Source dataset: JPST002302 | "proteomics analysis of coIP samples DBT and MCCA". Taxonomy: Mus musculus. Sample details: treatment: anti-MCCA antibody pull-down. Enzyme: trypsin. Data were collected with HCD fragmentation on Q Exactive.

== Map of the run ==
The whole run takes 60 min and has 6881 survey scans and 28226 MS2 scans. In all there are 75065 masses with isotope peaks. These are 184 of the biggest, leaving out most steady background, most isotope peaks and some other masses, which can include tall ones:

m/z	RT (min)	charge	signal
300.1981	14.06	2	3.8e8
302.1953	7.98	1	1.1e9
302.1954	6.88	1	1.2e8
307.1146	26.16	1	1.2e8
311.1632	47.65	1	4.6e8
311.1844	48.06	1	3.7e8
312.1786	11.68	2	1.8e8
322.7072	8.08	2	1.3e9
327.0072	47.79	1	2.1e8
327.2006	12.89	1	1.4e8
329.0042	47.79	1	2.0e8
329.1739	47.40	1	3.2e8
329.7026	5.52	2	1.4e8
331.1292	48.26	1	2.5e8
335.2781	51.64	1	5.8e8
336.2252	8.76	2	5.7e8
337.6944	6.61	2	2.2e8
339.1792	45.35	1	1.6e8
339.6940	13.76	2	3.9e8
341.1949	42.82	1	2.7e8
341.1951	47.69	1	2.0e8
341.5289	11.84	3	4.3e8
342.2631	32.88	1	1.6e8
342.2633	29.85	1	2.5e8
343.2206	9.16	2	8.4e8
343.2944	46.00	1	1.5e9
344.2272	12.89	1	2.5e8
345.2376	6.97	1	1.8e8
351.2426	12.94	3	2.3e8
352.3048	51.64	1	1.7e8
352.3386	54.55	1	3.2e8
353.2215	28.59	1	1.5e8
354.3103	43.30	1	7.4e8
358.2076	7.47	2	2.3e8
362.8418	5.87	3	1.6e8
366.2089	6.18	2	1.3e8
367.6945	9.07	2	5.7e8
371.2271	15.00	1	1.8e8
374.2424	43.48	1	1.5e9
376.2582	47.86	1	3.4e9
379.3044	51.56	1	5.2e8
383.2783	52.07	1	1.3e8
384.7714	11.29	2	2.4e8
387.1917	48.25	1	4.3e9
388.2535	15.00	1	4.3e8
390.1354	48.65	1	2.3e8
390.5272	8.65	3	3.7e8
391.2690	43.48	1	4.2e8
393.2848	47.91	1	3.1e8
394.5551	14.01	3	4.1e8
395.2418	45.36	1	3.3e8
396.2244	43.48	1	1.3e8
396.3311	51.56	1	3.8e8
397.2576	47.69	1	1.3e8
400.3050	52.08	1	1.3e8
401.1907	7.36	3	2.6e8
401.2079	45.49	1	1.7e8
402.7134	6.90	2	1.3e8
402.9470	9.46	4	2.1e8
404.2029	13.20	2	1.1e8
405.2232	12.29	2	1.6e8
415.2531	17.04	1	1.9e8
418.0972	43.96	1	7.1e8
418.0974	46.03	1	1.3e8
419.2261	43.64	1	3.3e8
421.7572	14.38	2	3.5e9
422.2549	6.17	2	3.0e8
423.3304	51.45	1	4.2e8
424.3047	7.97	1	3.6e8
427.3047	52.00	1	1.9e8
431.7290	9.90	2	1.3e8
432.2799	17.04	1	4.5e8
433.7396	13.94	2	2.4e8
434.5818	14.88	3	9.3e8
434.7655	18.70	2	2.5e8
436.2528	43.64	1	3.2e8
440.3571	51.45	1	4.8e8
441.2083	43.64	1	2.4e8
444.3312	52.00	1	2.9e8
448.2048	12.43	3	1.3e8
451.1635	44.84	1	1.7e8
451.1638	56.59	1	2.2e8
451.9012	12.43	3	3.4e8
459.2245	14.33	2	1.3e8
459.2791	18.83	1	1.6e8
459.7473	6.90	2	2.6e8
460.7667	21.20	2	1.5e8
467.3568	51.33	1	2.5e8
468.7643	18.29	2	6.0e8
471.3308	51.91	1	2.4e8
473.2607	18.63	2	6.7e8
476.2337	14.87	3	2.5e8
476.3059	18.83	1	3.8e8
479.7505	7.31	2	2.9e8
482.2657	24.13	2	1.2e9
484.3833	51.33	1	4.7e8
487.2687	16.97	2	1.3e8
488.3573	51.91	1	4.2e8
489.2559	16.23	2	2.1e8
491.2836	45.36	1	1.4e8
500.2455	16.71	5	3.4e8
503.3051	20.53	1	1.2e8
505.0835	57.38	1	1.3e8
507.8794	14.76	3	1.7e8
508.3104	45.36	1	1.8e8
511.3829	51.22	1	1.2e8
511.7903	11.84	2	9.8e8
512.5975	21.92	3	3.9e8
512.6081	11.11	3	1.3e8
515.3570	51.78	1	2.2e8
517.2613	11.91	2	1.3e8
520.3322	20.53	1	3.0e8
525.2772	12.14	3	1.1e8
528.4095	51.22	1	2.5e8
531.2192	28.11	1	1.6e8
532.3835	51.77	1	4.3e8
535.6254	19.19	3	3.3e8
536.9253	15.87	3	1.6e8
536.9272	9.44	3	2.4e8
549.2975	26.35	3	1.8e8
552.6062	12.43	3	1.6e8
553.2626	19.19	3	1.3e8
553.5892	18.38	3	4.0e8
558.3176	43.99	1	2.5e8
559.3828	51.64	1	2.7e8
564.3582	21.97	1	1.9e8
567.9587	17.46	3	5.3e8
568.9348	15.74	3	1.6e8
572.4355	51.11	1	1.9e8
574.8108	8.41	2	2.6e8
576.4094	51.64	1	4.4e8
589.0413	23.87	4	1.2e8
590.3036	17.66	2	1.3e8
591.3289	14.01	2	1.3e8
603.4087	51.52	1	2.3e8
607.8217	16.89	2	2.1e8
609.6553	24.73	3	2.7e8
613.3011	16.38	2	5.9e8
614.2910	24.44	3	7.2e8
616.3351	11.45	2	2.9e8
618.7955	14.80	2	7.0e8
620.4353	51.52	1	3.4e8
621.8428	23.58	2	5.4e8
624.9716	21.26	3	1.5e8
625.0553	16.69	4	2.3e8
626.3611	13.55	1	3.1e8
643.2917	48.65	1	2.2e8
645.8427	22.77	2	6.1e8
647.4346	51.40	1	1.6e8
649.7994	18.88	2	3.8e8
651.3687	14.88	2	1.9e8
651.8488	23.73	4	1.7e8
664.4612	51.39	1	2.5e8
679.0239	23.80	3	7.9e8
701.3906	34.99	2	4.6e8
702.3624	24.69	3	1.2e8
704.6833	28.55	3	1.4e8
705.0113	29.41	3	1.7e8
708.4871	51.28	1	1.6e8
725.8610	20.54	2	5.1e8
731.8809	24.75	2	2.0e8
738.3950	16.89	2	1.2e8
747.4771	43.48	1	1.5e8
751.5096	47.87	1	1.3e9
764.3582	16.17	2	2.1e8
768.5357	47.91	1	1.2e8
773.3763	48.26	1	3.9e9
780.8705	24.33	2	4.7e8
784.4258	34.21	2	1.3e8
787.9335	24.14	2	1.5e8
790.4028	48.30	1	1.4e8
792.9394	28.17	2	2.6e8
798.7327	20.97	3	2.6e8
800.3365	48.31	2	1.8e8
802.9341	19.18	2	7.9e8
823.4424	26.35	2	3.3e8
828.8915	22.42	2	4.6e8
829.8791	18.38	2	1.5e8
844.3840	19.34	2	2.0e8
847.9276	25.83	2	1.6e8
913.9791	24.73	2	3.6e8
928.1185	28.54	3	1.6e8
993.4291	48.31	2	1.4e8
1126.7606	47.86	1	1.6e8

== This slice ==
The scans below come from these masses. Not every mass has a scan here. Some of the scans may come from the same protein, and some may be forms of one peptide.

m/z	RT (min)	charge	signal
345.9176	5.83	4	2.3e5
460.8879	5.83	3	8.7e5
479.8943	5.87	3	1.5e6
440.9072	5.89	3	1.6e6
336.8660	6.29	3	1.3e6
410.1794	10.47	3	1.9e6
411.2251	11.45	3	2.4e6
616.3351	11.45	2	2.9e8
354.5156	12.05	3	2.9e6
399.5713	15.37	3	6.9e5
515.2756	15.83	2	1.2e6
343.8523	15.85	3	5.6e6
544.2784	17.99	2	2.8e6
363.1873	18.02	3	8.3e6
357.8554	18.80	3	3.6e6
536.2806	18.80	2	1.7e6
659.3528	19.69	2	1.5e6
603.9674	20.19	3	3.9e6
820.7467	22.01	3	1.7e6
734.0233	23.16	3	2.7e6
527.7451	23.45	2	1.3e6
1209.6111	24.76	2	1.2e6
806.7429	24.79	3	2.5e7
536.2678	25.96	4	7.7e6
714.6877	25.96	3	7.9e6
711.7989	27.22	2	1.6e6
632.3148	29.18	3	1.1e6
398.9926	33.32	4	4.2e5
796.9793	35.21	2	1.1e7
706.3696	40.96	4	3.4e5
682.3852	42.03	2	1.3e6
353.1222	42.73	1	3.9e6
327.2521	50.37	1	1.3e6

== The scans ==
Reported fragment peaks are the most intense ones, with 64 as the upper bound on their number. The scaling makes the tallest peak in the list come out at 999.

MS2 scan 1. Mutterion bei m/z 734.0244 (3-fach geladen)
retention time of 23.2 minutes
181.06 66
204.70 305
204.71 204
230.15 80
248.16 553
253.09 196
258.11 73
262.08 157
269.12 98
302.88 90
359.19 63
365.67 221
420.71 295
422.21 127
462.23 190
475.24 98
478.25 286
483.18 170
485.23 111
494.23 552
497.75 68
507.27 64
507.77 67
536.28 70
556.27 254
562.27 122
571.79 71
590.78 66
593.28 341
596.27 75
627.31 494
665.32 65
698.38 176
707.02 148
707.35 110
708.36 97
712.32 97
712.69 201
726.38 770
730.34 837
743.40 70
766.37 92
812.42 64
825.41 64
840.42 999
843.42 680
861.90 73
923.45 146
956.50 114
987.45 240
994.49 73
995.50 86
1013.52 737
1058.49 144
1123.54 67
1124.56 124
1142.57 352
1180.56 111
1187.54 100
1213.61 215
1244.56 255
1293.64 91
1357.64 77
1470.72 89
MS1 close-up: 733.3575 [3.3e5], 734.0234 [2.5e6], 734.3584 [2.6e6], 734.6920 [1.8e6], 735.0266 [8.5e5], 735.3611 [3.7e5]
Interpretation: no peptide assigned

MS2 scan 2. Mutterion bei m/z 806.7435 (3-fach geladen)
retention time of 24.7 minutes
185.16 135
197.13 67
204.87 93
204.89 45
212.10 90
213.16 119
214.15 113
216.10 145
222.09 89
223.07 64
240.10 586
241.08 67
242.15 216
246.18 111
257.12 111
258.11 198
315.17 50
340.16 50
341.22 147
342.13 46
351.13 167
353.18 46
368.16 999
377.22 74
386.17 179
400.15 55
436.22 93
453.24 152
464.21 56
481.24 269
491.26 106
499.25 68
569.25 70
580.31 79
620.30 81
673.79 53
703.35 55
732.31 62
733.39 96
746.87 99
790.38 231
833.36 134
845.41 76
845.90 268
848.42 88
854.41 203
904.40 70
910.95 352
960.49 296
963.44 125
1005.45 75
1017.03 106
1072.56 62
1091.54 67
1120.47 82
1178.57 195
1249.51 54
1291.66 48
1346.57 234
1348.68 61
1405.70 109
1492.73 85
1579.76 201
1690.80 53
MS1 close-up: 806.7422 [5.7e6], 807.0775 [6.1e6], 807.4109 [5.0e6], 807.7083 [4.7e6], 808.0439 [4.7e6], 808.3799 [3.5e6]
Interpretation: EQQIVIQSSGGLSKDDIENMVK - 99%
From: Stress-70 protein, mitochondrial (Hspa9, P38647)
Assignments:
m/z 185.16: int. IV-CO
m/z 213.16: int. IV
m/z 214.15: int. QI-CO
m/z 216.10: int. QS
m/z 240.10: b2-H2O
m/z 241.08: b2-NH3
m/z 242.15: int. QI
m/z 246.18: y2
m/z 257.12: int. QQ
m/z 258.11: b2
m/z 315.17: int. SGGL
m/z 341.22: int. QIV
m/z 368.16: b3-H2O
m/z 377.22: y3
m/z 386.17: b3
m/z 481.24: b4-H2O
m/z 491.26: y4
m/z 499.25: b4
m/z 580.31: b5-H2O
m/z 620.30: y5
m/z 703.35: y13^2+
m/z 733.39: y6
m/z 746.87: y14^2+
m/z 790.38: y15^2+
m/z 845.41: y16-H2O^2+
m/z 845.90: y16-NH3^2+
m/z 848.42: y7
m/z 854.41: y16^2+
m/z 910.95: y17^2+
m/z 960.49: y18^2+
m/z 963.44: y8
m/z 1017.03: y19^2+
m/z 1072.56: y20-NH3^2+
m/z 1091.54: y9
m/z 1178.57: y10
m/z 1291.66: y11
m/z 1348.68: y12
m/z 1405.70: y13
m/z 1492.73: y14
m/z 1579.76: y15
m/z 1690.80: y16-NH3

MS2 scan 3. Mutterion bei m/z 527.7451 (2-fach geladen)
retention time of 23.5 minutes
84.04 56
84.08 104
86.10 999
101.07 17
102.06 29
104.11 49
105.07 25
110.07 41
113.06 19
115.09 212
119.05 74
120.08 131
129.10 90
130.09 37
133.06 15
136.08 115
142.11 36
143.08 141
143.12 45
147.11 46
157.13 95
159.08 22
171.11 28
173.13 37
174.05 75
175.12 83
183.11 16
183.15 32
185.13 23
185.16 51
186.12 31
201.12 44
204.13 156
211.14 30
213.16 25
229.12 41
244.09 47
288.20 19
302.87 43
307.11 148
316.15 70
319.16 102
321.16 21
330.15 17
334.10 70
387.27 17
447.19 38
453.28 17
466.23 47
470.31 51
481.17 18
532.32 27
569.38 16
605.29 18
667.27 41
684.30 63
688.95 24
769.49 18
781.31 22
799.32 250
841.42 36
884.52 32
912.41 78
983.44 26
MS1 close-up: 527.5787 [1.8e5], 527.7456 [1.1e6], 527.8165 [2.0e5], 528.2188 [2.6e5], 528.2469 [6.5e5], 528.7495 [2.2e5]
Interpretation: AAIDW(diox)FDGK - 90%
From: RNA-binding protein FUS (Fus, P56959)
Assignments:
m/z 84.08: Imm-K-NH3
m/z 86.10: Imm-L/I
m/z 115.09: a2
m/z 120.08: Imm-F
m/z 129.10: y1-H2O
m/z 130.09: y1-NH3
m/z 143.08: b2
m/z 147.11: y1
m/z 157.13: int. AI-CO
m/z 185.13: int. AI
m/z 186.12: y2-H2O
m/z 201.12: int. ID-CO
m/z 204.13: y2
m/z 229.12: int. ID
m/z 319.16: y3
m/z 334.10: int. DW(diox)
m/z 447.19: int. IDW(diox)
m/z 466.23: y4
m/z 481.17: int. DW(diox)F
m/z 667.27: y5-NH3
m/z 684.30: y5
m/z 781.31: y6-H2O
m/z 799.32: y6
m/z 912.41: y7
m/z 983.44: y8

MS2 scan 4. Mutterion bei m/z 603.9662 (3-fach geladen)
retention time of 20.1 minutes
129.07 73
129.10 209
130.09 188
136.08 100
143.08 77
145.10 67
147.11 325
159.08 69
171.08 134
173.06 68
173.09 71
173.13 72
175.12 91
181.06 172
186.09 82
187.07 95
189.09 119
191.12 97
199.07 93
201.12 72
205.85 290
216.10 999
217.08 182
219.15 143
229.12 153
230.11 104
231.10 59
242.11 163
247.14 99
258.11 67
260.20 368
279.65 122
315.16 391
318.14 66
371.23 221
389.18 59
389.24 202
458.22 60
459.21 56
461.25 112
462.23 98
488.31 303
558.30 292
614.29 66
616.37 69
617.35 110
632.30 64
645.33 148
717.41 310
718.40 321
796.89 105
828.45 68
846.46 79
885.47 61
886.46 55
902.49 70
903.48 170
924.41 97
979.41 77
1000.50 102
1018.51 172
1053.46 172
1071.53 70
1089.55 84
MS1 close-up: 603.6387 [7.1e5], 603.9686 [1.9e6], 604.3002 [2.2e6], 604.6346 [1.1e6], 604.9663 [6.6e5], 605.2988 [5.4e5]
Interpretation: SQVFSTAADGQ(deam)TQVEIK - 80%; alternatively SQVFSTAADGQTQ(deam)VEIK - 20%
From: Stress-70 protein, mitochondrial (Hspa9, P38647)
Assignments for the first candidate:
m/z 129.10: y1-H2O
m/z 130.09: y1-NH3
m/z 143.08: int. AA
m/z 145.10: int. TA-CO
m/z 147.11: y1
m/z 159.08: int. AD-CO
m/z 171.08: int. ST-H2O
m/z 173.06: int. DG
m/z 173.09: int. TA
m/z 187.07: int. AD
m/z 189.09: int. ST
m/z 199.07: b2-NH3
m/z 201.12: int. VE-CO
m/z 216.10: b2
m/z 219.15: int. VF-CO
m/z 229.12: int. VE
m/z 230.11: int. TQ
m/z 231.10: int. Q(deam)T
m/z 247.14: int. VF
m/z 258.11: int. AAD
m/z 260.20: y2
m/z 315.16: b3
m/z 371.23: y3-H2O
m/z 389.24: y3
m/z 458.22: int. Q(deam)TQV
m/z 462.23: b4
m/z 488.31: y4
m/z 616.37: y5
m/z 632.30: b6-H2O
m/z 717.41: y6
m/z 828.45: y7-H2O
m/z 846.46: y7
m/z 885.47: y8-H2O
m/z 886.46: y8-NH3
m/z 903.48: y8
m/z 1000.50: y9-H2O
m/z 1018.51: y9
m/z 1071.53: y10-H2O
m/z 1089.55: y10

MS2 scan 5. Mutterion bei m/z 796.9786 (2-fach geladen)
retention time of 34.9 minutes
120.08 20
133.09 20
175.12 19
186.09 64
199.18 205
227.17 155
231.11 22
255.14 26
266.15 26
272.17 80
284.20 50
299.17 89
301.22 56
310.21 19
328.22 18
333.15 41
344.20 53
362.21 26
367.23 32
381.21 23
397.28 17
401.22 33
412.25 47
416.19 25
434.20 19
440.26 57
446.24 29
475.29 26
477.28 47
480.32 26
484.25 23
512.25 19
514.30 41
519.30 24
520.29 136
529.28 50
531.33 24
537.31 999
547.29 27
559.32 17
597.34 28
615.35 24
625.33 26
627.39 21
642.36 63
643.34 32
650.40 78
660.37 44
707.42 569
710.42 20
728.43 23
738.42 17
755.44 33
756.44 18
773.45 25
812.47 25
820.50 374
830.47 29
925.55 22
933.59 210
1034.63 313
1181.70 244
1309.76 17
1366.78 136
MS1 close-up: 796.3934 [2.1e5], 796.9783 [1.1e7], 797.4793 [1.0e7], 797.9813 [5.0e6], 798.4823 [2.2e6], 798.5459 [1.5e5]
Interpretation: LLGQFTLIGIPPAPR - 99%
From: Stress-70 protein, mitochondrial (Hspa9, P38647)
Assignments:
m/z 120.08: Imm-F
m/z 175.12: y1
m/z 186.09: int. GQ
m/z 199.18: a2
m/z 227.17: b2
m/z 255.14: y2-NH3
m/z 266.15: int. PPA
m/z 272.17: y2
m/z 284.20: b3
m/z 299.17: int. LGQ
m/z 310.21: int. TLI-H2O
m/z 328.22: int. TLI
m/z 333.15: int. GQF
m/z 344.20: int. FTL-H2O
m/z 362.21: int. FTL
m/z 397.28: int. LIGI
m/z 412.25: b4
m/z 434.20: int. GQFT
m/z 440.26: y4
m/z 446.24: int. LGQF
m/z 475.29: int. FTLI
m/z 520.29: y5-NH3
m/z 531.33: a5
m/z 537.31: y5
m/z 559.32: b5
m/z 642.36: b6-H2O
m/z 643.34: b6-NH3
m/z 650.40: y6
m/z 660.37: b6
m/z 707.42: y7
m/z 755.44: b7-H2O
m/z 773.45: b7
m/z 820.50: y8
m/z 925.55: b9-H2O
m/z 933.59: y9
m/z 1034.63: y10
m/z 1181.70: y11
m/z 1309.76: y12
m/z 1366.78: y13

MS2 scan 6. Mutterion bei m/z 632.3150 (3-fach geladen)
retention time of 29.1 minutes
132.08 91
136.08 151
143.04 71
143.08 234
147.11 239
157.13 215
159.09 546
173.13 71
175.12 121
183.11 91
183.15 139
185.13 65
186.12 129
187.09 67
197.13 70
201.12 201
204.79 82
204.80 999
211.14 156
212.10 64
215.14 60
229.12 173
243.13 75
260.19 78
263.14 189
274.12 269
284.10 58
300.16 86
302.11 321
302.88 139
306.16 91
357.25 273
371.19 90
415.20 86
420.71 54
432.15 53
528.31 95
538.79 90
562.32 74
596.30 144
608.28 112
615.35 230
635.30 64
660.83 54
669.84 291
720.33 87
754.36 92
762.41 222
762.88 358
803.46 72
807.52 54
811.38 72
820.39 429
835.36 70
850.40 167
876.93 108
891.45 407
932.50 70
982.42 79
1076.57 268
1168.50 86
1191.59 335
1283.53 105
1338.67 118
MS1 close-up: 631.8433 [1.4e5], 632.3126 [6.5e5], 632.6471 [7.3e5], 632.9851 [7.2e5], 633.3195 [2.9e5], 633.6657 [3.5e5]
Interpretation: AAIDWFDGKEFSGNPIK - 99%
From: RNA-binding protein FUS (Fus, P56959)
Assignments:
m/z 143.08: b2
m/z 147.11: y1
m/z 157.13: int. AI-CO
m/z 159.09: Imm-W
m/z 183.15: int. PI-CO
m/z 185.13: int. AI
m/z 186.12: int. GK
m/z 201.12: int. ID-CO
m/z 211.14: int. PI
m/z 212.10: int. NP
m/z 229.12: int. ID
m/z 260.19: y2
m/z 274.12: int. DW-CO
m/z 300.16: int. AID
m/z 302.11: int. DW
m/z 357.25: y3
m/z 371.19: b4
m/z 415.20: int. IDW
m/z 528.31: y5
m/z 538.79: y10^2+
m/z 596.30: y11^2+
m/z 615.35: y6
m/z 660.83: y12-H2O^2+
m/z 669.84: y12^2+
m/z 754.36: y13-NH3^2+
m/z 762.41: y7
m/z 762.88: y13^2+
m/z 811.38: y14-H2O^2+
m/z 820.39: y14^2+
m/z 876.93: y15^2+
m/z 891.45: y8
m/z 1076.57: y10
m/z 1191.59: y11
m/z 1338.67: y12

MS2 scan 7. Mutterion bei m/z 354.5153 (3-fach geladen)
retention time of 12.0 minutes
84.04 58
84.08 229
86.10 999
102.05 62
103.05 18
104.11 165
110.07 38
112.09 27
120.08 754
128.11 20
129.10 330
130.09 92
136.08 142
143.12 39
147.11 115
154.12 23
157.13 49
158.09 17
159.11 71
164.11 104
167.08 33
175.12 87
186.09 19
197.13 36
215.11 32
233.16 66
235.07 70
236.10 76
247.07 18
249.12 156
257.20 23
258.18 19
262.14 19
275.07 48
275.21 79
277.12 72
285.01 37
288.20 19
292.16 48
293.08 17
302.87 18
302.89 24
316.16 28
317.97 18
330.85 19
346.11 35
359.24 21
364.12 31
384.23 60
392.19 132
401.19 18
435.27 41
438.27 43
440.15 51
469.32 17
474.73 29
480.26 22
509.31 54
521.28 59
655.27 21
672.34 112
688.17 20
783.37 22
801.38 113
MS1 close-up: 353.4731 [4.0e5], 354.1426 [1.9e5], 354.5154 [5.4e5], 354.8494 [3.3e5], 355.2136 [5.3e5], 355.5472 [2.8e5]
Interpretation: LFEM(diox)AYKK - 90%
From: Stress-70 protein, mitochondrial (Hspa9, P38647)
Assignments:
m/z 84.04: Imm-E-H2O
m/z 84.08: Imm-K-NH3
m/z 86.10: Imm-L/I
m/z 102.05: Imm-E
m/z 120.08: Imm-F
m/z 129.10: y1-H2O
m/z 130.09: y1-NH3
m/z 136.08: Imm-Y
m/z 147.11: y1
m/z 233.16: a2
m/z 235.07: int. M(diox)A
m/z 249.12: int. FE-CO
m/z 257.20: y2-H2O
m/z 258.18: y2-NH3
m/z 275.07: int. EM(diox)-H2O
m/z 275.21: y2
m/z 277.12: int. FE
m/z 292.16: int. YK
m/z 293.08: int. EM(diox)
m/z 346.11: int. EM(diox)A-H2O
m/z 364.12: int. EM(diox)A
m/z 392.19: y6-H2O^2+
m/z 401.19: y6^2+
m/z 438.27: y3
m/z 440.15: int. FEM(diox)
m/z 474.73: y7^2+
m/z 509.31: y4
m/z 672.34: y5
m/z 783.37: y6-H2O
m/z 801.38: y6

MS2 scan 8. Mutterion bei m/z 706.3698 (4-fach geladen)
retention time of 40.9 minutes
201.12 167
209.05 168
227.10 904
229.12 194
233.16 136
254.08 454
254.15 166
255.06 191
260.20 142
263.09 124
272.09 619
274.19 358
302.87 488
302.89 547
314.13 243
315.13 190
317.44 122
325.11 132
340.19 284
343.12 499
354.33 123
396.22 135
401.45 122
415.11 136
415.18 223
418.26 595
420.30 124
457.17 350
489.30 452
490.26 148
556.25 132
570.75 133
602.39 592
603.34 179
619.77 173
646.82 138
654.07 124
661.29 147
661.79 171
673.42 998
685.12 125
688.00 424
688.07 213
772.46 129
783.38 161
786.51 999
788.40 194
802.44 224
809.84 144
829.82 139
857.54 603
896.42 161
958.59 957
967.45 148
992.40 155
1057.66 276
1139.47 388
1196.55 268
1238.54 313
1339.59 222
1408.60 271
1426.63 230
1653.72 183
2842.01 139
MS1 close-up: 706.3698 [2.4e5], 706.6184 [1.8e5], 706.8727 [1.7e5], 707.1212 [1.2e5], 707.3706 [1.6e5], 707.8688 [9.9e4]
Interpretation: (ac)-NDANPETHAFVTSPEIVTALAIAGTLK - 60%
From: Aconitate hydratase, mitochondrial (Aco2, Q99KI0), if the peptide is right
Assignments:
m/z 201.12: y4-NH3^2+
m/z 227.10: int. PE
m/z 254.08: b2-H2O
m/z 255.06: b2-NH3
m/z 260.20: y2
m/z 272.09: b2
m/z 314.13: int. SPE
m/z 315.13: a3
m/z 325.11: b3-H2O
m/z 340.19: int. PEI
m/z 343.12: b3
m/z 415.18: int. TSPE
m/z 418.26: y4
m/z 457.17: b4
m/z 489.30: y5
m/z 602.39: y6
m/z 619.77: b11^2+
m/z 661.29: b12-H2O^2+
m/z 661.79: b12-H2O^2+ isotope
m/z 673.42: y7
m/z 786.51: y8
m/z 857.54: y9
m/z 958.59: y10
m/z 992.40: b9
m/z 1057.66: y11
m/z 1139.47: b10
m/z 1238.54: b11
m/z 1339.59: b12
m/z 1408.60: b13-H2O

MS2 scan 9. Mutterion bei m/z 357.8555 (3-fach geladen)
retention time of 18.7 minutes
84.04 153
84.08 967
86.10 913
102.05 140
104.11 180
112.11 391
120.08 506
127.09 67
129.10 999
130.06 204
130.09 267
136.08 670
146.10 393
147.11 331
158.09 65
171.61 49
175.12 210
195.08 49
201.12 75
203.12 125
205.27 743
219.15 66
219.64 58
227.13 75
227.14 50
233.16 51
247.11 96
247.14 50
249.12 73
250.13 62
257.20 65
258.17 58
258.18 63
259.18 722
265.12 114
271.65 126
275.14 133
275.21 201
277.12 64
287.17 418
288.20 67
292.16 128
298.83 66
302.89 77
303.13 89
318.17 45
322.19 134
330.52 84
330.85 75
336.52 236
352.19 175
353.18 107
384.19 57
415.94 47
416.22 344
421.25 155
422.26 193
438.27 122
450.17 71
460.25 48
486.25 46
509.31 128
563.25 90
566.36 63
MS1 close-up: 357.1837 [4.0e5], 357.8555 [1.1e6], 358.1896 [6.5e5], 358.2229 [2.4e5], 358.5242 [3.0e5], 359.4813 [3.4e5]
Compared with scan 7, this peptide measures about 10.02 Da heavier. Shared peaks include scan 7's y1, y2, y3 and y4.
Interpretation: (+26)-LFEM(ox)AYKK - 85%
From: Stress-70 protein, mitochondrial (Hspa9, P38647)
Assignments:
m/z 84.04: Imm-E-H2O
m/z 84.08: Imm-K-NH3
m/z 86.10: Imm-L/I
m/z 102.05: Imm-E
m/z 112.11: a1
m/z 120.08: Imm-F
m/z 129.10: y1-H2O
m/z 130.09: y1-NH3
m/z 136.08: Imm-Y
m/z 147.11: y1
m/z 219.64: y3^2+
m/z 249.12: int. FE-CO
m/z 257.20: y2-H2O
m/z 258.18: y2-NH3
m/z 259.18: a2
m/z 275.21: y2
m/z 277.12: int. FE
m/z 287.17: b2
m/z 292.16: int. YK
m/z 336.52: precursor-CH4SO^3+
m/z 384.19: y6-H2O^2+
m/z 416.22: b3
m/z 438.27: y3
m/z 509.31: y4
m/z 563.25: b4

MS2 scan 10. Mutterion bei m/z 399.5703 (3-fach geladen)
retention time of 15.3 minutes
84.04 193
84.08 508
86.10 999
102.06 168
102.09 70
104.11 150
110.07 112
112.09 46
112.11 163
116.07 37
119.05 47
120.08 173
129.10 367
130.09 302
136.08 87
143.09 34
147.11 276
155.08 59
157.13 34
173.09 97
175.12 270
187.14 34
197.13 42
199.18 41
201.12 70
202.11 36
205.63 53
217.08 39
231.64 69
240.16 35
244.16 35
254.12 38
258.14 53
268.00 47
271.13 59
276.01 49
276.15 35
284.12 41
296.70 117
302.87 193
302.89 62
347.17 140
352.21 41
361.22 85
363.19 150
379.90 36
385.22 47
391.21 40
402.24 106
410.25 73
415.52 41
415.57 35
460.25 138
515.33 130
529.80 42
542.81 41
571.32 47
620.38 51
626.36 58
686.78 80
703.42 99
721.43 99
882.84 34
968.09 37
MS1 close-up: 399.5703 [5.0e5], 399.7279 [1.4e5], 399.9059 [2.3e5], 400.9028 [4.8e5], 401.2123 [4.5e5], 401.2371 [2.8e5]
Interpretation: (+26)-LNRPLTLSEK - 80%
From: Aconitate hydratase, mitochondrial (Aco2, Q99KI0), if the peptide is right
Assignments:
m/z 84.04: Imm-E-H2O
m/z 84.08: Imm-K-NH3
m/z 86.10: Imm-L/I
m/z 102.06: Imm-E
m/z 112.09: Imm-R-NH3
m/z 112.11: a1
m/z 129.10: y1-H2O
m/z 130.09: y1-NH3
m/z 147.11: y1
m/z 173.09: y3-H2O^2+
m/z 205.63: b3^2+
m/z 258.14: y2-H2O
m/z 276.15: y2
m/z 352.21: b6-H2O^2+
m/z 361.22: b6^2+
m/z 363.19: y3
m/z 410.25: b3
m/z 620.38: b5
m/z 703.42: b6-H2O
m/z 721.43: b6

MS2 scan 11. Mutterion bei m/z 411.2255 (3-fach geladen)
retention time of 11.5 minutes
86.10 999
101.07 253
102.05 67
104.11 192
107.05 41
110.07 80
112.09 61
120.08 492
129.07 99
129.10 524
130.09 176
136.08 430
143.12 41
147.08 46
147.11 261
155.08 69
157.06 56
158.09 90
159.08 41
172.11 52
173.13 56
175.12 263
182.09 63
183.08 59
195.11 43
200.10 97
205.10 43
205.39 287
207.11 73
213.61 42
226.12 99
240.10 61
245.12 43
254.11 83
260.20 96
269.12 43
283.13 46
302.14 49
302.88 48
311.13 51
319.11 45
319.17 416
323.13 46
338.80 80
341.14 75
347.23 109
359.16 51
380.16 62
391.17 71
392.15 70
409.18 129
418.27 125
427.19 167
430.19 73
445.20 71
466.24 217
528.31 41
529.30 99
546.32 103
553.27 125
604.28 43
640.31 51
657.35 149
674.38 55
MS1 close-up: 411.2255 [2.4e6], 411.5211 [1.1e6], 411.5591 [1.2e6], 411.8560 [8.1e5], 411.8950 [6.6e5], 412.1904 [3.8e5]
Interpretation: QAASSLQQASLK - 99%
From: Stress-70 protein, mitochondrial (Hspa9, P38647)
Assignments:
m/z 86.10: Imm-L/I
m/z 101.07: a1
m/z 129.10: y1-H2O
m/z 130.09: y1-NH3
m/z 147.11: y1
m/z 172.11: a2
m/z 182.09: b2-H2O
m/z 183.08: b2-NH3
m/z 200.10: b2
m/z 254.11: b3-NH3
m/z 260.20: y2
m/z 341.14: b4-NH3
m/z 347.23: y3
m/z 418.27: y4
m/z 427.19: b5-H2O
m/z 445.20: b5
m/z 528.31: y5-H2O
m/z 529.30: y5-NH3
m/z 546.32: y5
m/z 657.35: y6-NH3
m/z 674.38: y6

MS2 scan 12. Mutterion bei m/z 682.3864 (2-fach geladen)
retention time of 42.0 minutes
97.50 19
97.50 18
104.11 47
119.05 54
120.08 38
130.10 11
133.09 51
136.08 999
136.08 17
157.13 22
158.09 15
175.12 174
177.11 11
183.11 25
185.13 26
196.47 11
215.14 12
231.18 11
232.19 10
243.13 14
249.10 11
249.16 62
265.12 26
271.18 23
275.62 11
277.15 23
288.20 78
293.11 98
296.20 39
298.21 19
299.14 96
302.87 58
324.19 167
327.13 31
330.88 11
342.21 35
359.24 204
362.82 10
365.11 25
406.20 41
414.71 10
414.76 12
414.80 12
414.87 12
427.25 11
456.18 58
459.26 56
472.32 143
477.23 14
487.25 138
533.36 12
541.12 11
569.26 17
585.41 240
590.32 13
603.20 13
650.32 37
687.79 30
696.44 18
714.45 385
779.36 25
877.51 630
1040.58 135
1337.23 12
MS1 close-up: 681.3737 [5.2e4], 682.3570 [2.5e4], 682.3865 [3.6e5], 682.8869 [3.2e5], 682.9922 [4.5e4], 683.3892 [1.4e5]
Interpretation: (pyro)-QVLYYELLAIR - 99%
From: Protein argonaute-3 (Ago3, Q8CJF9)
Assignments:
m/z 136.08: Imm-Y
m/z 157.13: int. LA-CO
m/z 158.09: y1-NH3
m/z 175.12: y1
m/z 183.11: a2
m/z 185.13: int. LA
m/z 215.14: int. EL-CO
m/z 243.13: int. EL
m/z 249.16: int. LY-CO
m/z 265.12: int. YE-CO
m/z 271.18: y2-NH3
m/z 277.15: int. LY
m/z 288.20: y2
m/z 293.11: int. YE
m/z 296.20: a3
m/z 298.21: int. LLA
m/z 299.14: int. YY-CO
m/z 324.19: b3
m/z 327.13: int. YY
m/z 342.21: y3-NH3
m/z 359.24: y3
m/z 406.20: int. YEL
m/z 427.25: int. ELLA
m/z 456.18: int. YYE
m/z 459.26: a4
m/z 472.32: y4
m/z 487.25: b4
m/z 569.26: int. LYYE
m/z 585.41: y5
m/z 650.32: b5
m/z 696.44: y6-H2O
m/z 714.45: y6
m/z 779.36: b6
m/z 877.51: y7
m/z 1040.58: y8

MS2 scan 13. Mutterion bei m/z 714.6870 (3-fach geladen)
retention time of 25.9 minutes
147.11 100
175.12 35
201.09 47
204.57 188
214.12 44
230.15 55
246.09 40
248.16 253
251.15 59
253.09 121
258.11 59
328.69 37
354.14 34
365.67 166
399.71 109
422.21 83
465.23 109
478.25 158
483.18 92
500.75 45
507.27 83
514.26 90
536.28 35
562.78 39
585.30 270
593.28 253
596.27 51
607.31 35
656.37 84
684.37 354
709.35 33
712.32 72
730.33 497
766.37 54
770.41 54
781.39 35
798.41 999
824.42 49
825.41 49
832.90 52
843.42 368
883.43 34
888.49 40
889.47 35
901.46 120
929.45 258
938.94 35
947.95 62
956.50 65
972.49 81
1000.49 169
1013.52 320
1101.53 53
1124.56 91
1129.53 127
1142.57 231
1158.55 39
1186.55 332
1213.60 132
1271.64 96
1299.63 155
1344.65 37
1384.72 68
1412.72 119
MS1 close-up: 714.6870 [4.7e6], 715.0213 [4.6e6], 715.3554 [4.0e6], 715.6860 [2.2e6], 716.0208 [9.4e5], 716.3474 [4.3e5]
Interpretation: ERVEAVNMAEGIIHDTETK - 85%; alternatively REVEAVNMAEGIIHDTETK - 15%
From: Stress-70 protein, mitochondrial (Hspa9, P38647)
Assignments for the first candidate:
m/z 147.11: y1
m/z 201.09: int. EA
m/z 214.12: int. VN
m/z 230.15: y2-H2O
m/z 246.09: int. NM
m/z 248.16: y2
m/z 251.15: int. IH
m/z 253.09: int. HD
m/z 258.11: int. AEG
m/z 354.14: int. HDT
m/z 365.67: y6^2+
m/z 399.71: b7^2+
m/z 422.21: y7^2+
m/z 465.23: b8^2+
m/z 478.25: y4
m/z 483.18: int. HDTE
m/z 500.75: b9^2+
m/z 507.27: y9^2+
m/z 514.26: b4
m/z 562.78: y10-H2O^2+
m/z 585.30: b5
m/z 593.28: y5
m/z 607.31: y11^2+
m/z 656.37: a6
m/z 684.37: b6
m/z 712.32: y6-H2O
m/z 730.33: y6
m/z 770.41: a7
m/z 781.39: b7-NH3
m/z 798.41: b7
m/z 825.41: y7-H2O
m/z 832.90: b15^2+
m/z 843.42: y7
m/z 883.43: b16^2+
m/z 901.46: a8
m/z 929.45: b8
m/z 938.94: b17-H2O^2+
m/z 947.95: b17^2+
m/z 956.50: y8
m/z 972.49: a9
m/z 1000.49: b9
m/z 1013.52: y9
m/z 1101.53: a10
m/z 1124.56: y10-H2O
m/z 1129.53: b10
m/z 1142.57: y10
m/z 1158.55: a11
m/z 1186.55: b11
m/z 1213.60: y11
m/z 1271.64: a12
m/z 1299.63: b12
m/z 1344.65: y12
m/z 1384.72: a13
m/z 1412.72: b13

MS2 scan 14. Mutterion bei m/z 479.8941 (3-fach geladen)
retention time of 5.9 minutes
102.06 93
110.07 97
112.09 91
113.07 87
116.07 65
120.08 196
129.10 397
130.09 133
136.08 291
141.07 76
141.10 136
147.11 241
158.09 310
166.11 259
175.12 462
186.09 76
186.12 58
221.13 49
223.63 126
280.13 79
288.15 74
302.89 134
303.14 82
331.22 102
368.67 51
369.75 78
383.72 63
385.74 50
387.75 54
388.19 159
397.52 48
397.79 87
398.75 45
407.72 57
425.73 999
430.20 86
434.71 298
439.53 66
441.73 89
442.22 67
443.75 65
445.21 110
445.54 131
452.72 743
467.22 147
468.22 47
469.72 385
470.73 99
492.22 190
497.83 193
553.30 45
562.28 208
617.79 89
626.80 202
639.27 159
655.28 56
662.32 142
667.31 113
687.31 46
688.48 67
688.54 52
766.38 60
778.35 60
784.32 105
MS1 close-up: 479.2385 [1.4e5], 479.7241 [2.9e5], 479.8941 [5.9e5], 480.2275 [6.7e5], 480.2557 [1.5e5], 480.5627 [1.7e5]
Interpretation: NAEK(cam)YAEEDRR - 75%
From: Stress-70 protein, mitochondrial (Hspa9, P38647), if the peptide is right
Assignments:
m/z 102.06: Imm-E
m/z 112.09: Imm-R-NH3
m/z 136.08: Imm-Y
m/z 158.09: a2
m/z 166.11: y2^2+
m/z 175.12: y1
m/z 186.09: b2
m/z 223.63: y3^2+
m/z 288.15: y4^2+
m/z 331.22: y2
m/z 388.19: y6^2+
m/z 469.72: y7^2+
m/z 562.28: y8^2+
m/z 617.79: y9-H2O^2+
m/z 626.80: y9^2+
m/z 662.32: y10^2+
m/z 687.31: y5-NH3

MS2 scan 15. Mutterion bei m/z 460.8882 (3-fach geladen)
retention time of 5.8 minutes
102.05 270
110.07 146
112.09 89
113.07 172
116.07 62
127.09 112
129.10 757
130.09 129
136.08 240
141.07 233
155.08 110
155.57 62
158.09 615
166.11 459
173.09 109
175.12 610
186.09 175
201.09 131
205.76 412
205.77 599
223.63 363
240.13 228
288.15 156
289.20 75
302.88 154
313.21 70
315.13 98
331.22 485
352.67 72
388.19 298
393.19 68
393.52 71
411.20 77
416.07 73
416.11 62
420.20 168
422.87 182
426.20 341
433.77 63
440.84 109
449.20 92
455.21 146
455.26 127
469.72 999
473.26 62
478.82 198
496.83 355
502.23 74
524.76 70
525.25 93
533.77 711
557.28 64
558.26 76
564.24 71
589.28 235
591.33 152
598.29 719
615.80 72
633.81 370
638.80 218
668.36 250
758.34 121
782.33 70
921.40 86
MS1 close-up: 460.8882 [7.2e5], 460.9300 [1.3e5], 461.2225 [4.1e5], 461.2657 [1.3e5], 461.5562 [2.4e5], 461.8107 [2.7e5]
Interpretation: NAEKYAEEDRR - 99%
From: Stress-70 protein, mitochondrial (Hspa9, P38647)
Assignments:
m/z 102.05: Imm-E
m/z 112.09: Imm-R-NH3
m/z 136.08: Imm-Y
m/z 158.09: a2
m/z 166.11: y2^2+
m/z 173.09: int. AE-CO
m/z 175.12: y1
m/z 186.09: b2
m/z 201.09: int. AE
m/z 223.63: y3^2+
m/z 288.15: y4^2+
m/z 313.21: y2-H2O
m/z 315.13: b3
m/z 331.22: y2
m/z 352.67: y5^2+
m/z 388.19: y6^2+
m/z 422.87: y10^3+
m/z 426.20: b4-NH3
m/z 455.21: precursor-NH3^3+
m/z 469.72: y7^2+
m/z 524.76: y8-H2O^2+
m/z 525.25: y8-NH3^2+
m/z 533.77: y8^2+
m/z 557.28: y4-H2O
m/z 558.26: y4-NH3
m/z 589.28: y9-H2O^2+
m/z 598.29: y9^2+
m/z 633.81: y10^2+
m/z 758.34: y6-NH3
m/z 921.40: y7-NH3

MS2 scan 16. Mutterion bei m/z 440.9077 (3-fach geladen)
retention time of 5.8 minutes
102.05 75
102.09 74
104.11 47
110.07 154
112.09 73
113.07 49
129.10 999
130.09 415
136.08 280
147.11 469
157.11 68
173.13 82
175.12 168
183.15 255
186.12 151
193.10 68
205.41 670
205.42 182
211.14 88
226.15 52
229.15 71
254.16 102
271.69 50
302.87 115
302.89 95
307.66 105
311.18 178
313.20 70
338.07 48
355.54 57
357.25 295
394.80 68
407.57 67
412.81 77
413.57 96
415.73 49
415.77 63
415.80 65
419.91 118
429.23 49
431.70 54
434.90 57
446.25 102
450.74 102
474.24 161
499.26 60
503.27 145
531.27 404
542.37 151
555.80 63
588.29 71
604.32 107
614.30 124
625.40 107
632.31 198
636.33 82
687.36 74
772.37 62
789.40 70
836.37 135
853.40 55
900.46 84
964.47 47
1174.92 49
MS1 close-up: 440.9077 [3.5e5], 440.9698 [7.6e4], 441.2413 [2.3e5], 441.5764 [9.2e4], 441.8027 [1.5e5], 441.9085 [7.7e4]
Interpretation: RPGYGTM(ox)GKPIK - 99%
From: Protein argonaute-3 (Ago3, Q8CJF9)
Assignments:
m/z 112.09: Imm-R-NH3
m/z 129.10: y1-H2O
m/z 130.09: y1-NH3
m/z 136.08: Imm-Y
m/z 147.11: y1
m/z 254.16: b2
m/z 307.66: b6-H2O^2+
m/z 311.18: b3
m/z 357.25: y3
m/z 415.73: y8-NH3^2+
m/z 434.90: precursor-H2O^3+
m/z 446.25: a4
m/z 474.24: b4
m/z 503.27: a5
m/z 531.27: b5
m/z 542.37: y5
m/z 604.32: a6
m/z 614.30: b6-H2O
m/z 625.40: y6-CH4SO
m/z 632.31: b6
m/z 772.37: b8-CH4SO
m/z 836.37: b8
m/z 900.46: b9-CH4SO
m/z 964.47: b9

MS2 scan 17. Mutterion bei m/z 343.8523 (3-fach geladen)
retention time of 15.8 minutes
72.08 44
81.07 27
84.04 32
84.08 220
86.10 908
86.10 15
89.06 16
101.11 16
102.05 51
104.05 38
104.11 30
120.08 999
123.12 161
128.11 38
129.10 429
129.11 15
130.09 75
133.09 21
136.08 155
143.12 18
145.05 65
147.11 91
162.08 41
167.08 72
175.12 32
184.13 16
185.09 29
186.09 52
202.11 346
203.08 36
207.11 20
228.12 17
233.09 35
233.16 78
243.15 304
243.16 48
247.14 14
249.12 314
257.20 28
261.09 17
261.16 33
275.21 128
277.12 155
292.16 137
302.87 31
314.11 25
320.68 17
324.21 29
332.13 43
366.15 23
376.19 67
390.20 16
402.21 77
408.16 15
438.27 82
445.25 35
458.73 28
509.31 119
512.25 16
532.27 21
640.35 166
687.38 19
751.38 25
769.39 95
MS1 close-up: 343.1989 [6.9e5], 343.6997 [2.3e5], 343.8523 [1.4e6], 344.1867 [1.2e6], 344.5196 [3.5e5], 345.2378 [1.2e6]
Relative to scan 7, this peptide measures about 31.99 Da lighter. Recurring here: scan 7's y1, y2, y3 and y4. Shifted by that mass, divided by the ion's charge: scan 7's y5 to 640.35, y6 to 769.39, y7^2+ to 458.73.
Interpretation: LFEMAYKK - 99%
From: Stress-70 protein, mitochondrial (Hspa9, P38647)
Assignments:
m/z 84.04: Imm-E-H2O
m/z 84.08: Imm-K-NH3
m/z 86.10: Imm-L/I
m/z 101.11: Imm-K
m/z 102.05: Imm-E
m/z 104.05: Imm-M
m/z 120.08: Imm-F
m/z 129.10: y1-H2O
m/z 130.09: y1-NH3
m/z 136.08: Imm-Y
m/z 147.11: y1
m/z 203.08: int. MA
m/z 233.09: int. EM-CO
m/z 233.16: a2
m/z 243.15: b2-H2O
m/z 249.12: int. FE-CO
m/z 257.20: y2-H2O
m/z 261.09: int. EM
m/z 261.16: b2
m/z 275.21: y2
m/z 277.12: int. FE
m/z 292.16: int. YK
m/z 314.11: int. EMA-H2O
m/z 320.68: y5^2+
m/z 332.13: int. EMA
m/z 366.15: int. MAY
m/z 376.19: y6-H2O^2+
m/z 390.20: b3
m/z 408.16: int. FEM
m/z 438.27: y3
m/z 458.73: y7^2+
m/z 509.31: y4
m/z 640.35: y5
m/z 751.38: y6-H2O
m/z 769.39: y6

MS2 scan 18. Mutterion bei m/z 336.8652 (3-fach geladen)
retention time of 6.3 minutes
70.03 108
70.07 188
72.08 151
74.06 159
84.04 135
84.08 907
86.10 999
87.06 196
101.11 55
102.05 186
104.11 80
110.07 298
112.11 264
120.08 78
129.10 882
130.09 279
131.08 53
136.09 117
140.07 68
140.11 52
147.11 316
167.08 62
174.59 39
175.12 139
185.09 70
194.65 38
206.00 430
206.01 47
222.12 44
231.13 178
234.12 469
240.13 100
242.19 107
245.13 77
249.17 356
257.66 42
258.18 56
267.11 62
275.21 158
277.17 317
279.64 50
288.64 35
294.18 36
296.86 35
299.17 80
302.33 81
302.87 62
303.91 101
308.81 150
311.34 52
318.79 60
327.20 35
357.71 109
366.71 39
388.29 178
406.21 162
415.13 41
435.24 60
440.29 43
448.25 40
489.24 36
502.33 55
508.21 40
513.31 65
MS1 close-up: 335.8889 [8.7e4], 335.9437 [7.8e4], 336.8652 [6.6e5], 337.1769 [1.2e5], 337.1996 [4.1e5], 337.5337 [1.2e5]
Interpretation: (+26)-IHETNLKK - 90%
From: Aconitate hydratase, mitochondrial (Aco2, Q99KI0)
Assignments:
m/z 74.06: y1^2+
m/z 84.04: Imm-E-H2O
m/z 84.08: Imm-K-NH3
m/z 86.10: Imm-L/I
m/z 87.06: Imm-N
m/z 101.11: Imm-K
m/z 102.05: Imm-E
m/z 110.07: Imm-H
m/z 112.11: a1
m/z 129.10: y1-H2O
m/z 130.09: y1-NH3
m/z 140.11: b1
m/z 147.11: y1
m/z 194.65: y3^2+
m/z 242.19: int. LK
m/z 245.13: b4-H2O^2+
m/z 249.17: a2
m/z 258.18: y2-NH3
m/z 267.11: int. HE
m/z 275.21: y2
m/z 277.17: b2
m/z 357.71: y6-H2O^2+
m/z 366.71: y6^2+
m/z 388.29: y3
m/z 406.21: b3
m/z 435.24: y7^2+
m/z 489.24: b4-H2O
m/z 502.33: y4

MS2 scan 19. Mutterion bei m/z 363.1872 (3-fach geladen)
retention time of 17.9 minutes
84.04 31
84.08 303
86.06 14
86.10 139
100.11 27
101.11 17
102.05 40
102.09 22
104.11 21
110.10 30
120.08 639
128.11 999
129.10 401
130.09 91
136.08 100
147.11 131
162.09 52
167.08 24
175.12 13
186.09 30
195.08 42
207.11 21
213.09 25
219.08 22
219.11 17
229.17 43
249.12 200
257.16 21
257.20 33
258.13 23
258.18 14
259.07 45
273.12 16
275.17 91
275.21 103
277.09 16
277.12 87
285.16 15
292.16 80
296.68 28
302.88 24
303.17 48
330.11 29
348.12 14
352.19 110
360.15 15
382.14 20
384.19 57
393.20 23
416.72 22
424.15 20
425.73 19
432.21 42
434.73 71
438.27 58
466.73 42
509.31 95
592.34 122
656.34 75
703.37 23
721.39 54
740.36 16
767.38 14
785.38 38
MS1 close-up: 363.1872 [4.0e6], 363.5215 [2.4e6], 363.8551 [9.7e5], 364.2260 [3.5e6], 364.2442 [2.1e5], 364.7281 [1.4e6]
Relative to scan 9, the neutral mass is about 16.00 Da heavier. Recurring here: that scan's y1, y2, y3 and y4. Shifted by that mass: scan 9's b2 to 303.17, b3 to 432.21.
Interpretation: (ac)-LFEM(ox)AYKK - 85%
From: Stress-70 protein, mitochondrial (Hspa9, P38647)
Assignments:
m/z 84.04: Imm-E-H2O
m/z 84.08: Imm-K-NH3
m/z 86.10: Imm-L/I
m/z 101.11: Imm-K
m/z 102.05: Imm-E
m/z 120.08: Imm-F
m/z 128.11: a1
m/z 129.10: y1-H2O
m/z 130.09: y1-NH3
m/z 136.08: Imm-Y
m/z 147.11: y1
m/z 219.08: int. M(ox)A
m/z 249.12: int. FE-CO
m/z 257.20: y2-H2O
m/z 258.18: y2-NH3
m/z 259.07: int. EM(ox)-H2O
m/z 275.17: a2
m/z 275.21: y2
m/z 277.09: int. EM(ox)
m/z 277.12: int. FE
m/z 285.16: b2-H2O
m/z 292.16: int. YK
m/z 303.17: b2
m/z 330.11: int. EM(ox)A-H2O
m/z 348.12: int. EM(ox)A
m/z 382.14: int. M(ox)AY
m/z 384.19: y6-H2O^2+
m/z 393.20: y6^2+
m/z 424.15: int. FEM(ox)
m/z 432.21: b3
m/z 434.73: y7-CH4SO^2+
m/z 438.27: y3
m/z 466.73: y7^2+
m/z 509.31: y4
m/z 592.34: y5-CH4SO
m/z 656.34: y5
m/z 721.39: y6-CH4SO
m/z 767.38: y6-H2O
m/z 785.38: y6

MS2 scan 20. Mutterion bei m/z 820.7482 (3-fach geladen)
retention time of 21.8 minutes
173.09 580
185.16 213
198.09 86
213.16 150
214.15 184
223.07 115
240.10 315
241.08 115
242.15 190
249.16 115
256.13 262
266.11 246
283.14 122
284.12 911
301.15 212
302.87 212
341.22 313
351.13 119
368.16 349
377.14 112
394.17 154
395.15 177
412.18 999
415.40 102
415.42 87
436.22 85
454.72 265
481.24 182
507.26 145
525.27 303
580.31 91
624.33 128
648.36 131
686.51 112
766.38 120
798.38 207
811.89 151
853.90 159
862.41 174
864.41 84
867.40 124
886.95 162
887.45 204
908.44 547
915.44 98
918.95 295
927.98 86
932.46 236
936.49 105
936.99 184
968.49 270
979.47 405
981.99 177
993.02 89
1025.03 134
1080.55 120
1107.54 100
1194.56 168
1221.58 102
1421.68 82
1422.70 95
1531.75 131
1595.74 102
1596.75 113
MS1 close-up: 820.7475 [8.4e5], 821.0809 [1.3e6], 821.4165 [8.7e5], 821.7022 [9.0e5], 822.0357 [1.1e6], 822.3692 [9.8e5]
Interpretation: (+26)-EQQIVIQSSGGLSKDDIENM(ox)VK - 90%
From: Stress-70 protein, mitochondrial (Hspa9, P38647)
Assignments:
m/z 185.16: int. IV-CO
m/z 213.16: int. IV
m/z 214.15: int. QI-CO
m/z 242.15: int. QI
m/z 256.13: a2
m/z 266.11: b2-H2O
m/z 284.12: b2
m/z 341.22: int. QIV
m/z 394.17: b3-H2O
m/z 395.15: b3-NH3
m/z 412.18: b3
m/z 507.26: y4
m/z 525.27: b4
m/z 624.33: b5
m/z 766.38: y15-CH4SO^2+
m/z 798.38: y15^2+
m/z 853.90: y16-NH3^2+
m/z 862.41: y16^2+
m/z 864.41: y7
m/z 886.95: y17-CH4SO^2+
m/z 887.45: y17-CH4SO^2+ isotope
m/z 915.44: y8-CH4SO
m/z 918.95: y17^2+
m/z 936.49: y18-CH4SO^2+
m/z 936.99: y18-CH4SO^2+ isotope
m/z 968.49: y18^2+
m/z 993.02: y19-CH4SO^2+
m/z 1025.03: y19^2+
m/z 1080.55: y20-NH3^2+
m/z 1107.54: y9
m/z 1194.56: y10
m/z 1421.68: y13
m/z 1531.75: y15-CH4SO
m/z 1595.74: y15
m/z 1596.75: y15 isotope

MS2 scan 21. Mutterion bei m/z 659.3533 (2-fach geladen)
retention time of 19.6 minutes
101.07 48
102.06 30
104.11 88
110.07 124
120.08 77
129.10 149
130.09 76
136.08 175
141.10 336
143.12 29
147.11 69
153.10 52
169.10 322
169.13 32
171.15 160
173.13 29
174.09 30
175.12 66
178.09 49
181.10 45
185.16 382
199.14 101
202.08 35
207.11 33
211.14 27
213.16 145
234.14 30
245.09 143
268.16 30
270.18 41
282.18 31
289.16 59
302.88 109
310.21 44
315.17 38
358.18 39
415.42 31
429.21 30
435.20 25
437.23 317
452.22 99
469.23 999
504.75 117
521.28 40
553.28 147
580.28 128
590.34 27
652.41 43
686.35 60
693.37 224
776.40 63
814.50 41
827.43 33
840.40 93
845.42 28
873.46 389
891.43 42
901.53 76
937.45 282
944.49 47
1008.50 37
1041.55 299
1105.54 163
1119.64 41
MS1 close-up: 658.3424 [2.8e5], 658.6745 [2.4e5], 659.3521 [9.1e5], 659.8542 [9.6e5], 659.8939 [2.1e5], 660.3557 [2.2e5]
Interpretation: VLPAPM(ox)LQYGGR - 99%
From: Protein argonaute-3 (Ago3, Q8CJF9) (or a close relative)
Assignments:
m/z 101.07: Imm-Q
m/z 136.08: Imm-Y
m/z 141.10: int. PA-CO
m/z 169.10: int. PA
m/z 175.12: y1
m/z 185.16: a2
m/z 211.14: int. LP
m/z 213.16: b2
m/z 245.09: int. PM(ox)
m/z 282.18: int. LPA
m/z 289.16: y3
m/z 310.21: b3
m/z 358.18: int. PM(ox)L
m/z 429.21: int. APM(ox)L
m/z 435.20: y4-NH3
m/z 437.23: y8-CH4SO^2+
m/z 452.22: y4
m/z 469.23: y8^2+
m/z 504.75: y9^2+
m/z 521.28: y10-CH4SO^2+
m/z 553.28: y10^2+
m/z 580.28: y5
m/z 693.37: y6
m/z 776.40: y7-CH4SO
m/z 840.40: y7
m/z 873.46: y8-CH4SO
m/z 937.45: y8
m/z 944.49: y9-CH4SO
m/z 1008.50: y9
m/z 1041.55: y10-CH4SO
m/z 1105.54: y10

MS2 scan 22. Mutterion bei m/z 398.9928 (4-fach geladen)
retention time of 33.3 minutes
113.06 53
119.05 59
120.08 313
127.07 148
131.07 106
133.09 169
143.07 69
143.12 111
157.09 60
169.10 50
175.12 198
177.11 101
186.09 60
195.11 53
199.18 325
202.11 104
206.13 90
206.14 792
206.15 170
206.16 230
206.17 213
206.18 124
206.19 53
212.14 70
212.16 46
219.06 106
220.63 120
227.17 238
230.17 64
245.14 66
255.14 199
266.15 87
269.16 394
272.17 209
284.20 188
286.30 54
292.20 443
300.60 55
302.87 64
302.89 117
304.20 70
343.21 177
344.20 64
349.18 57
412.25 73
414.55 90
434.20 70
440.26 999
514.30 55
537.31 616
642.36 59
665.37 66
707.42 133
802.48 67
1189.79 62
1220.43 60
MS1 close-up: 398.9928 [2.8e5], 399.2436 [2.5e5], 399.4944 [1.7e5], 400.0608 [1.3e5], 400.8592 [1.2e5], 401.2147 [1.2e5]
Same neutral mass as scan 5, at another charge, but 2 min earlier. Shared peaks include that scan's b2, b3, b4, y1, y2, y4, y5 and y7.
Interpretation: LLGQFTLIGIPPAPR - 99%
From: Stress-70 protein, mitochondrial (Hspa9, P38647)
Assignments:
m/z 120.08: Imm-F
m/z 169.10: int. PA
m/z 175.12: y1
m/z 186.09: int. GQ
m/z 195.11: int. PP
m/z 199.18: a2
m/z 220.63: y4^2+
m/z 227.17: b2
m/z 255.14: y2-NH3
m/z 266.15: int. PPA
m/z 269.16: y5^2+
m/z 272.17: y2
m/z 284.20: b3
m/z 343.21: y3
m/z 412.25: b4
m/z 434.20: int. GQFT
m/z 440.26: y4
m/z 537.31: y5
m/z 642.36: b6-H2O
m/z 707.42: y7

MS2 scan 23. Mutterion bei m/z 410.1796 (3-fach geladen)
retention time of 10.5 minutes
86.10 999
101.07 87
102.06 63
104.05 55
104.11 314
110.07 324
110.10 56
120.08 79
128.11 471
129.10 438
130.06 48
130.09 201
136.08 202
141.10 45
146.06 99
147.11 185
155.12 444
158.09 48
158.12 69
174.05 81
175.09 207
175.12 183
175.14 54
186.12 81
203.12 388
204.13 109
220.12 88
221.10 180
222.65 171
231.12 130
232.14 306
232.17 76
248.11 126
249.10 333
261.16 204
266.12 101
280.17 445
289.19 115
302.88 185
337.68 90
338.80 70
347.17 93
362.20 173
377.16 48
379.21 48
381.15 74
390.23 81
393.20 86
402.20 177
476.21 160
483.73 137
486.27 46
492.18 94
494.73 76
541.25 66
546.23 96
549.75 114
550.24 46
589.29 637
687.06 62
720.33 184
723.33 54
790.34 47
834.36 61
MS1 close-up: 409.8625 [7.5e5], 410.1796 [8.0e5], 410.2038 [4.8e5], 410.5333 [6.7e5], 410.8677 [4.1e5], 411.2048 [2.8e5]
Interpretation: M(ox)DYEDDRLR - 99%
From: Matrin-3 (Matr3, Q8K310)
Assignments:
m/z 86.10: Imm-L/I
m/z 102.06: Imm-E
m/z 104.05: Imm-M
m/z 136.08: Imm-Y
m/z 158.09: y1-NH3
m/z 175.12: y1
m/z 222.65: y3^2+
m/z 280.17: y4^2+
m/z 337.68: y5^2+
m/z 393.20: y6-H2O^2+
m/z 402.20: y6^2+
m/z 483.73: y7^2+
m/z 541.25: y8^2+

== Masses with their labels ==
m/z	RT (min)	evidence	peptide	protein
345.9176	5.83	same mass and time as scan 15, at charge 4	NAEKYAEEDRR	Hspa9
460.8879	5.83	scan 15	NAEKYAEEDRR	Hspa9
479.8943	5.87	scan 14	NAEK(cam)YAEEDRR (uncertain)	Hspa9, if the peptide is right
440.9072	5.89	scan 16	RPGYGTM(ox)GKPIK	Ago3
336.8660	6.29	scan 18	(+26)-IHETNLKK	Aco2
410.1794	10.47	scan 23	M(ox)DYEDDRLR	Matr3
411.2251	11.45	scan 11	QAASSLQQASLK	Hspa9
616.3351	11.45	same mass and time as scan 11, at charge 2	QAASSLQQASLK	Hspa9
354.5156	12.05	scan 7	LFEM(diox)AYKK	Hspa9
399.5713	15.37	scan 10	(+26)-LNRPLTLSEK (uncertain)	Aco2, if the peptide is right
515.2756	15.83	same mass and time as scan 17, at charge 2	LFEMAYKK	Hspa9
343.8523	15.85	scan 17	LFEMAYKK	Hspa9
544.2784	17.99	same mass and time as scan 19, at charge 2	(ac)-LFEM(ox)AYKK	Hspa9
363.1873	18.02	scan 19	(ac)-LFEM(ox)AYKK	Hspa9
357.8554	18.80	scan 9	(+26)-LFEM(ox)AYKK	Hspa9
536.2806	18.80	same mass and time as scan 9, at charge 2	(+26)-LFEM(ox)AYKK	Hspa9
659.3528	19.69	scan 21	VLPAPM(ox)LQYGGR	Ago3 (or a close relative)
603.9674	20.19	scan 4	SQVFSTAADGQ(deam)TQVEIK (site uncertain)	Hspa9
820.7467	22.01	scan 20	(+26)-EQQIVIQSSGGLSKDDIENM(ox)VK	Hspa9
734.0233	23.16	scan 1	unknown	-
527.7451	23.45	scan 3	AAIDW(diox)FDGK	Fus
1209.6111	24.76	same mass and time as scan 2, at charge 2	EQQIVIQSSGGLSKDDIENMVK	Hspa9
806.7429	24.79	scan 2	EQQIVIQSSGGLSKDDIENMVK	Hspa9
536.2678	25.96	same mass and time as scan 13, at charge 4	ERVEAVNMAEGIIHDTETK	Hspa9
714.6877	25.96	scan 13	ERVEAVNMAEGIIHDTETK	Hspa9
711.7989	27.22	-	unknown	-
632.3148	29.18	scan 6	AAIDWFDGKEFSGNPIK	Fus
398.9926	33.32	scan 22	LLGQFTLIGIPPAPR	Hspa9
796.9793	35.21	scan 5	LLGQFTLIGIPPAPR	Hspa9
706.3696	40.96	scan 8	(ac)-NDANPETHAFVTSPEIVTALAIAGTLK (uncertain)	Aco2, if the peptide is right
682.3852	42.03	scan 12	(pyro)-QVLYYELLAIR	Ago3
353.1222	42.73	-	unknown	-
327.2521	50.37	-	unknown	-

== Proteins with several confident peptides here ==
- Scans 2, 4, 5, 7, 9, 11, 13, 15, 17, 19, 20 and 22: 7 peptides of Stress-70 protein, mitochondrial (Hspa9, P38647). These scans cover residues 469-485, 499-513, 542-574, 577-595 and 635-654 of its 679 residues. Scan 14 may belong here too.
- Scans 3 and 6: 2 peptides of RNA-binding protein FUS (Fus, P56959). These scans cover residues 342-358 of its 518 residues.
- Scans 12, 16 and 21: 3 peptides of Protein argonaute-3 (Ago3, Q8CJF9). These scans cover residues 20-31, 413-424 and 679-689 of its 860 residues. 1 of the peptides could also come from a close relative.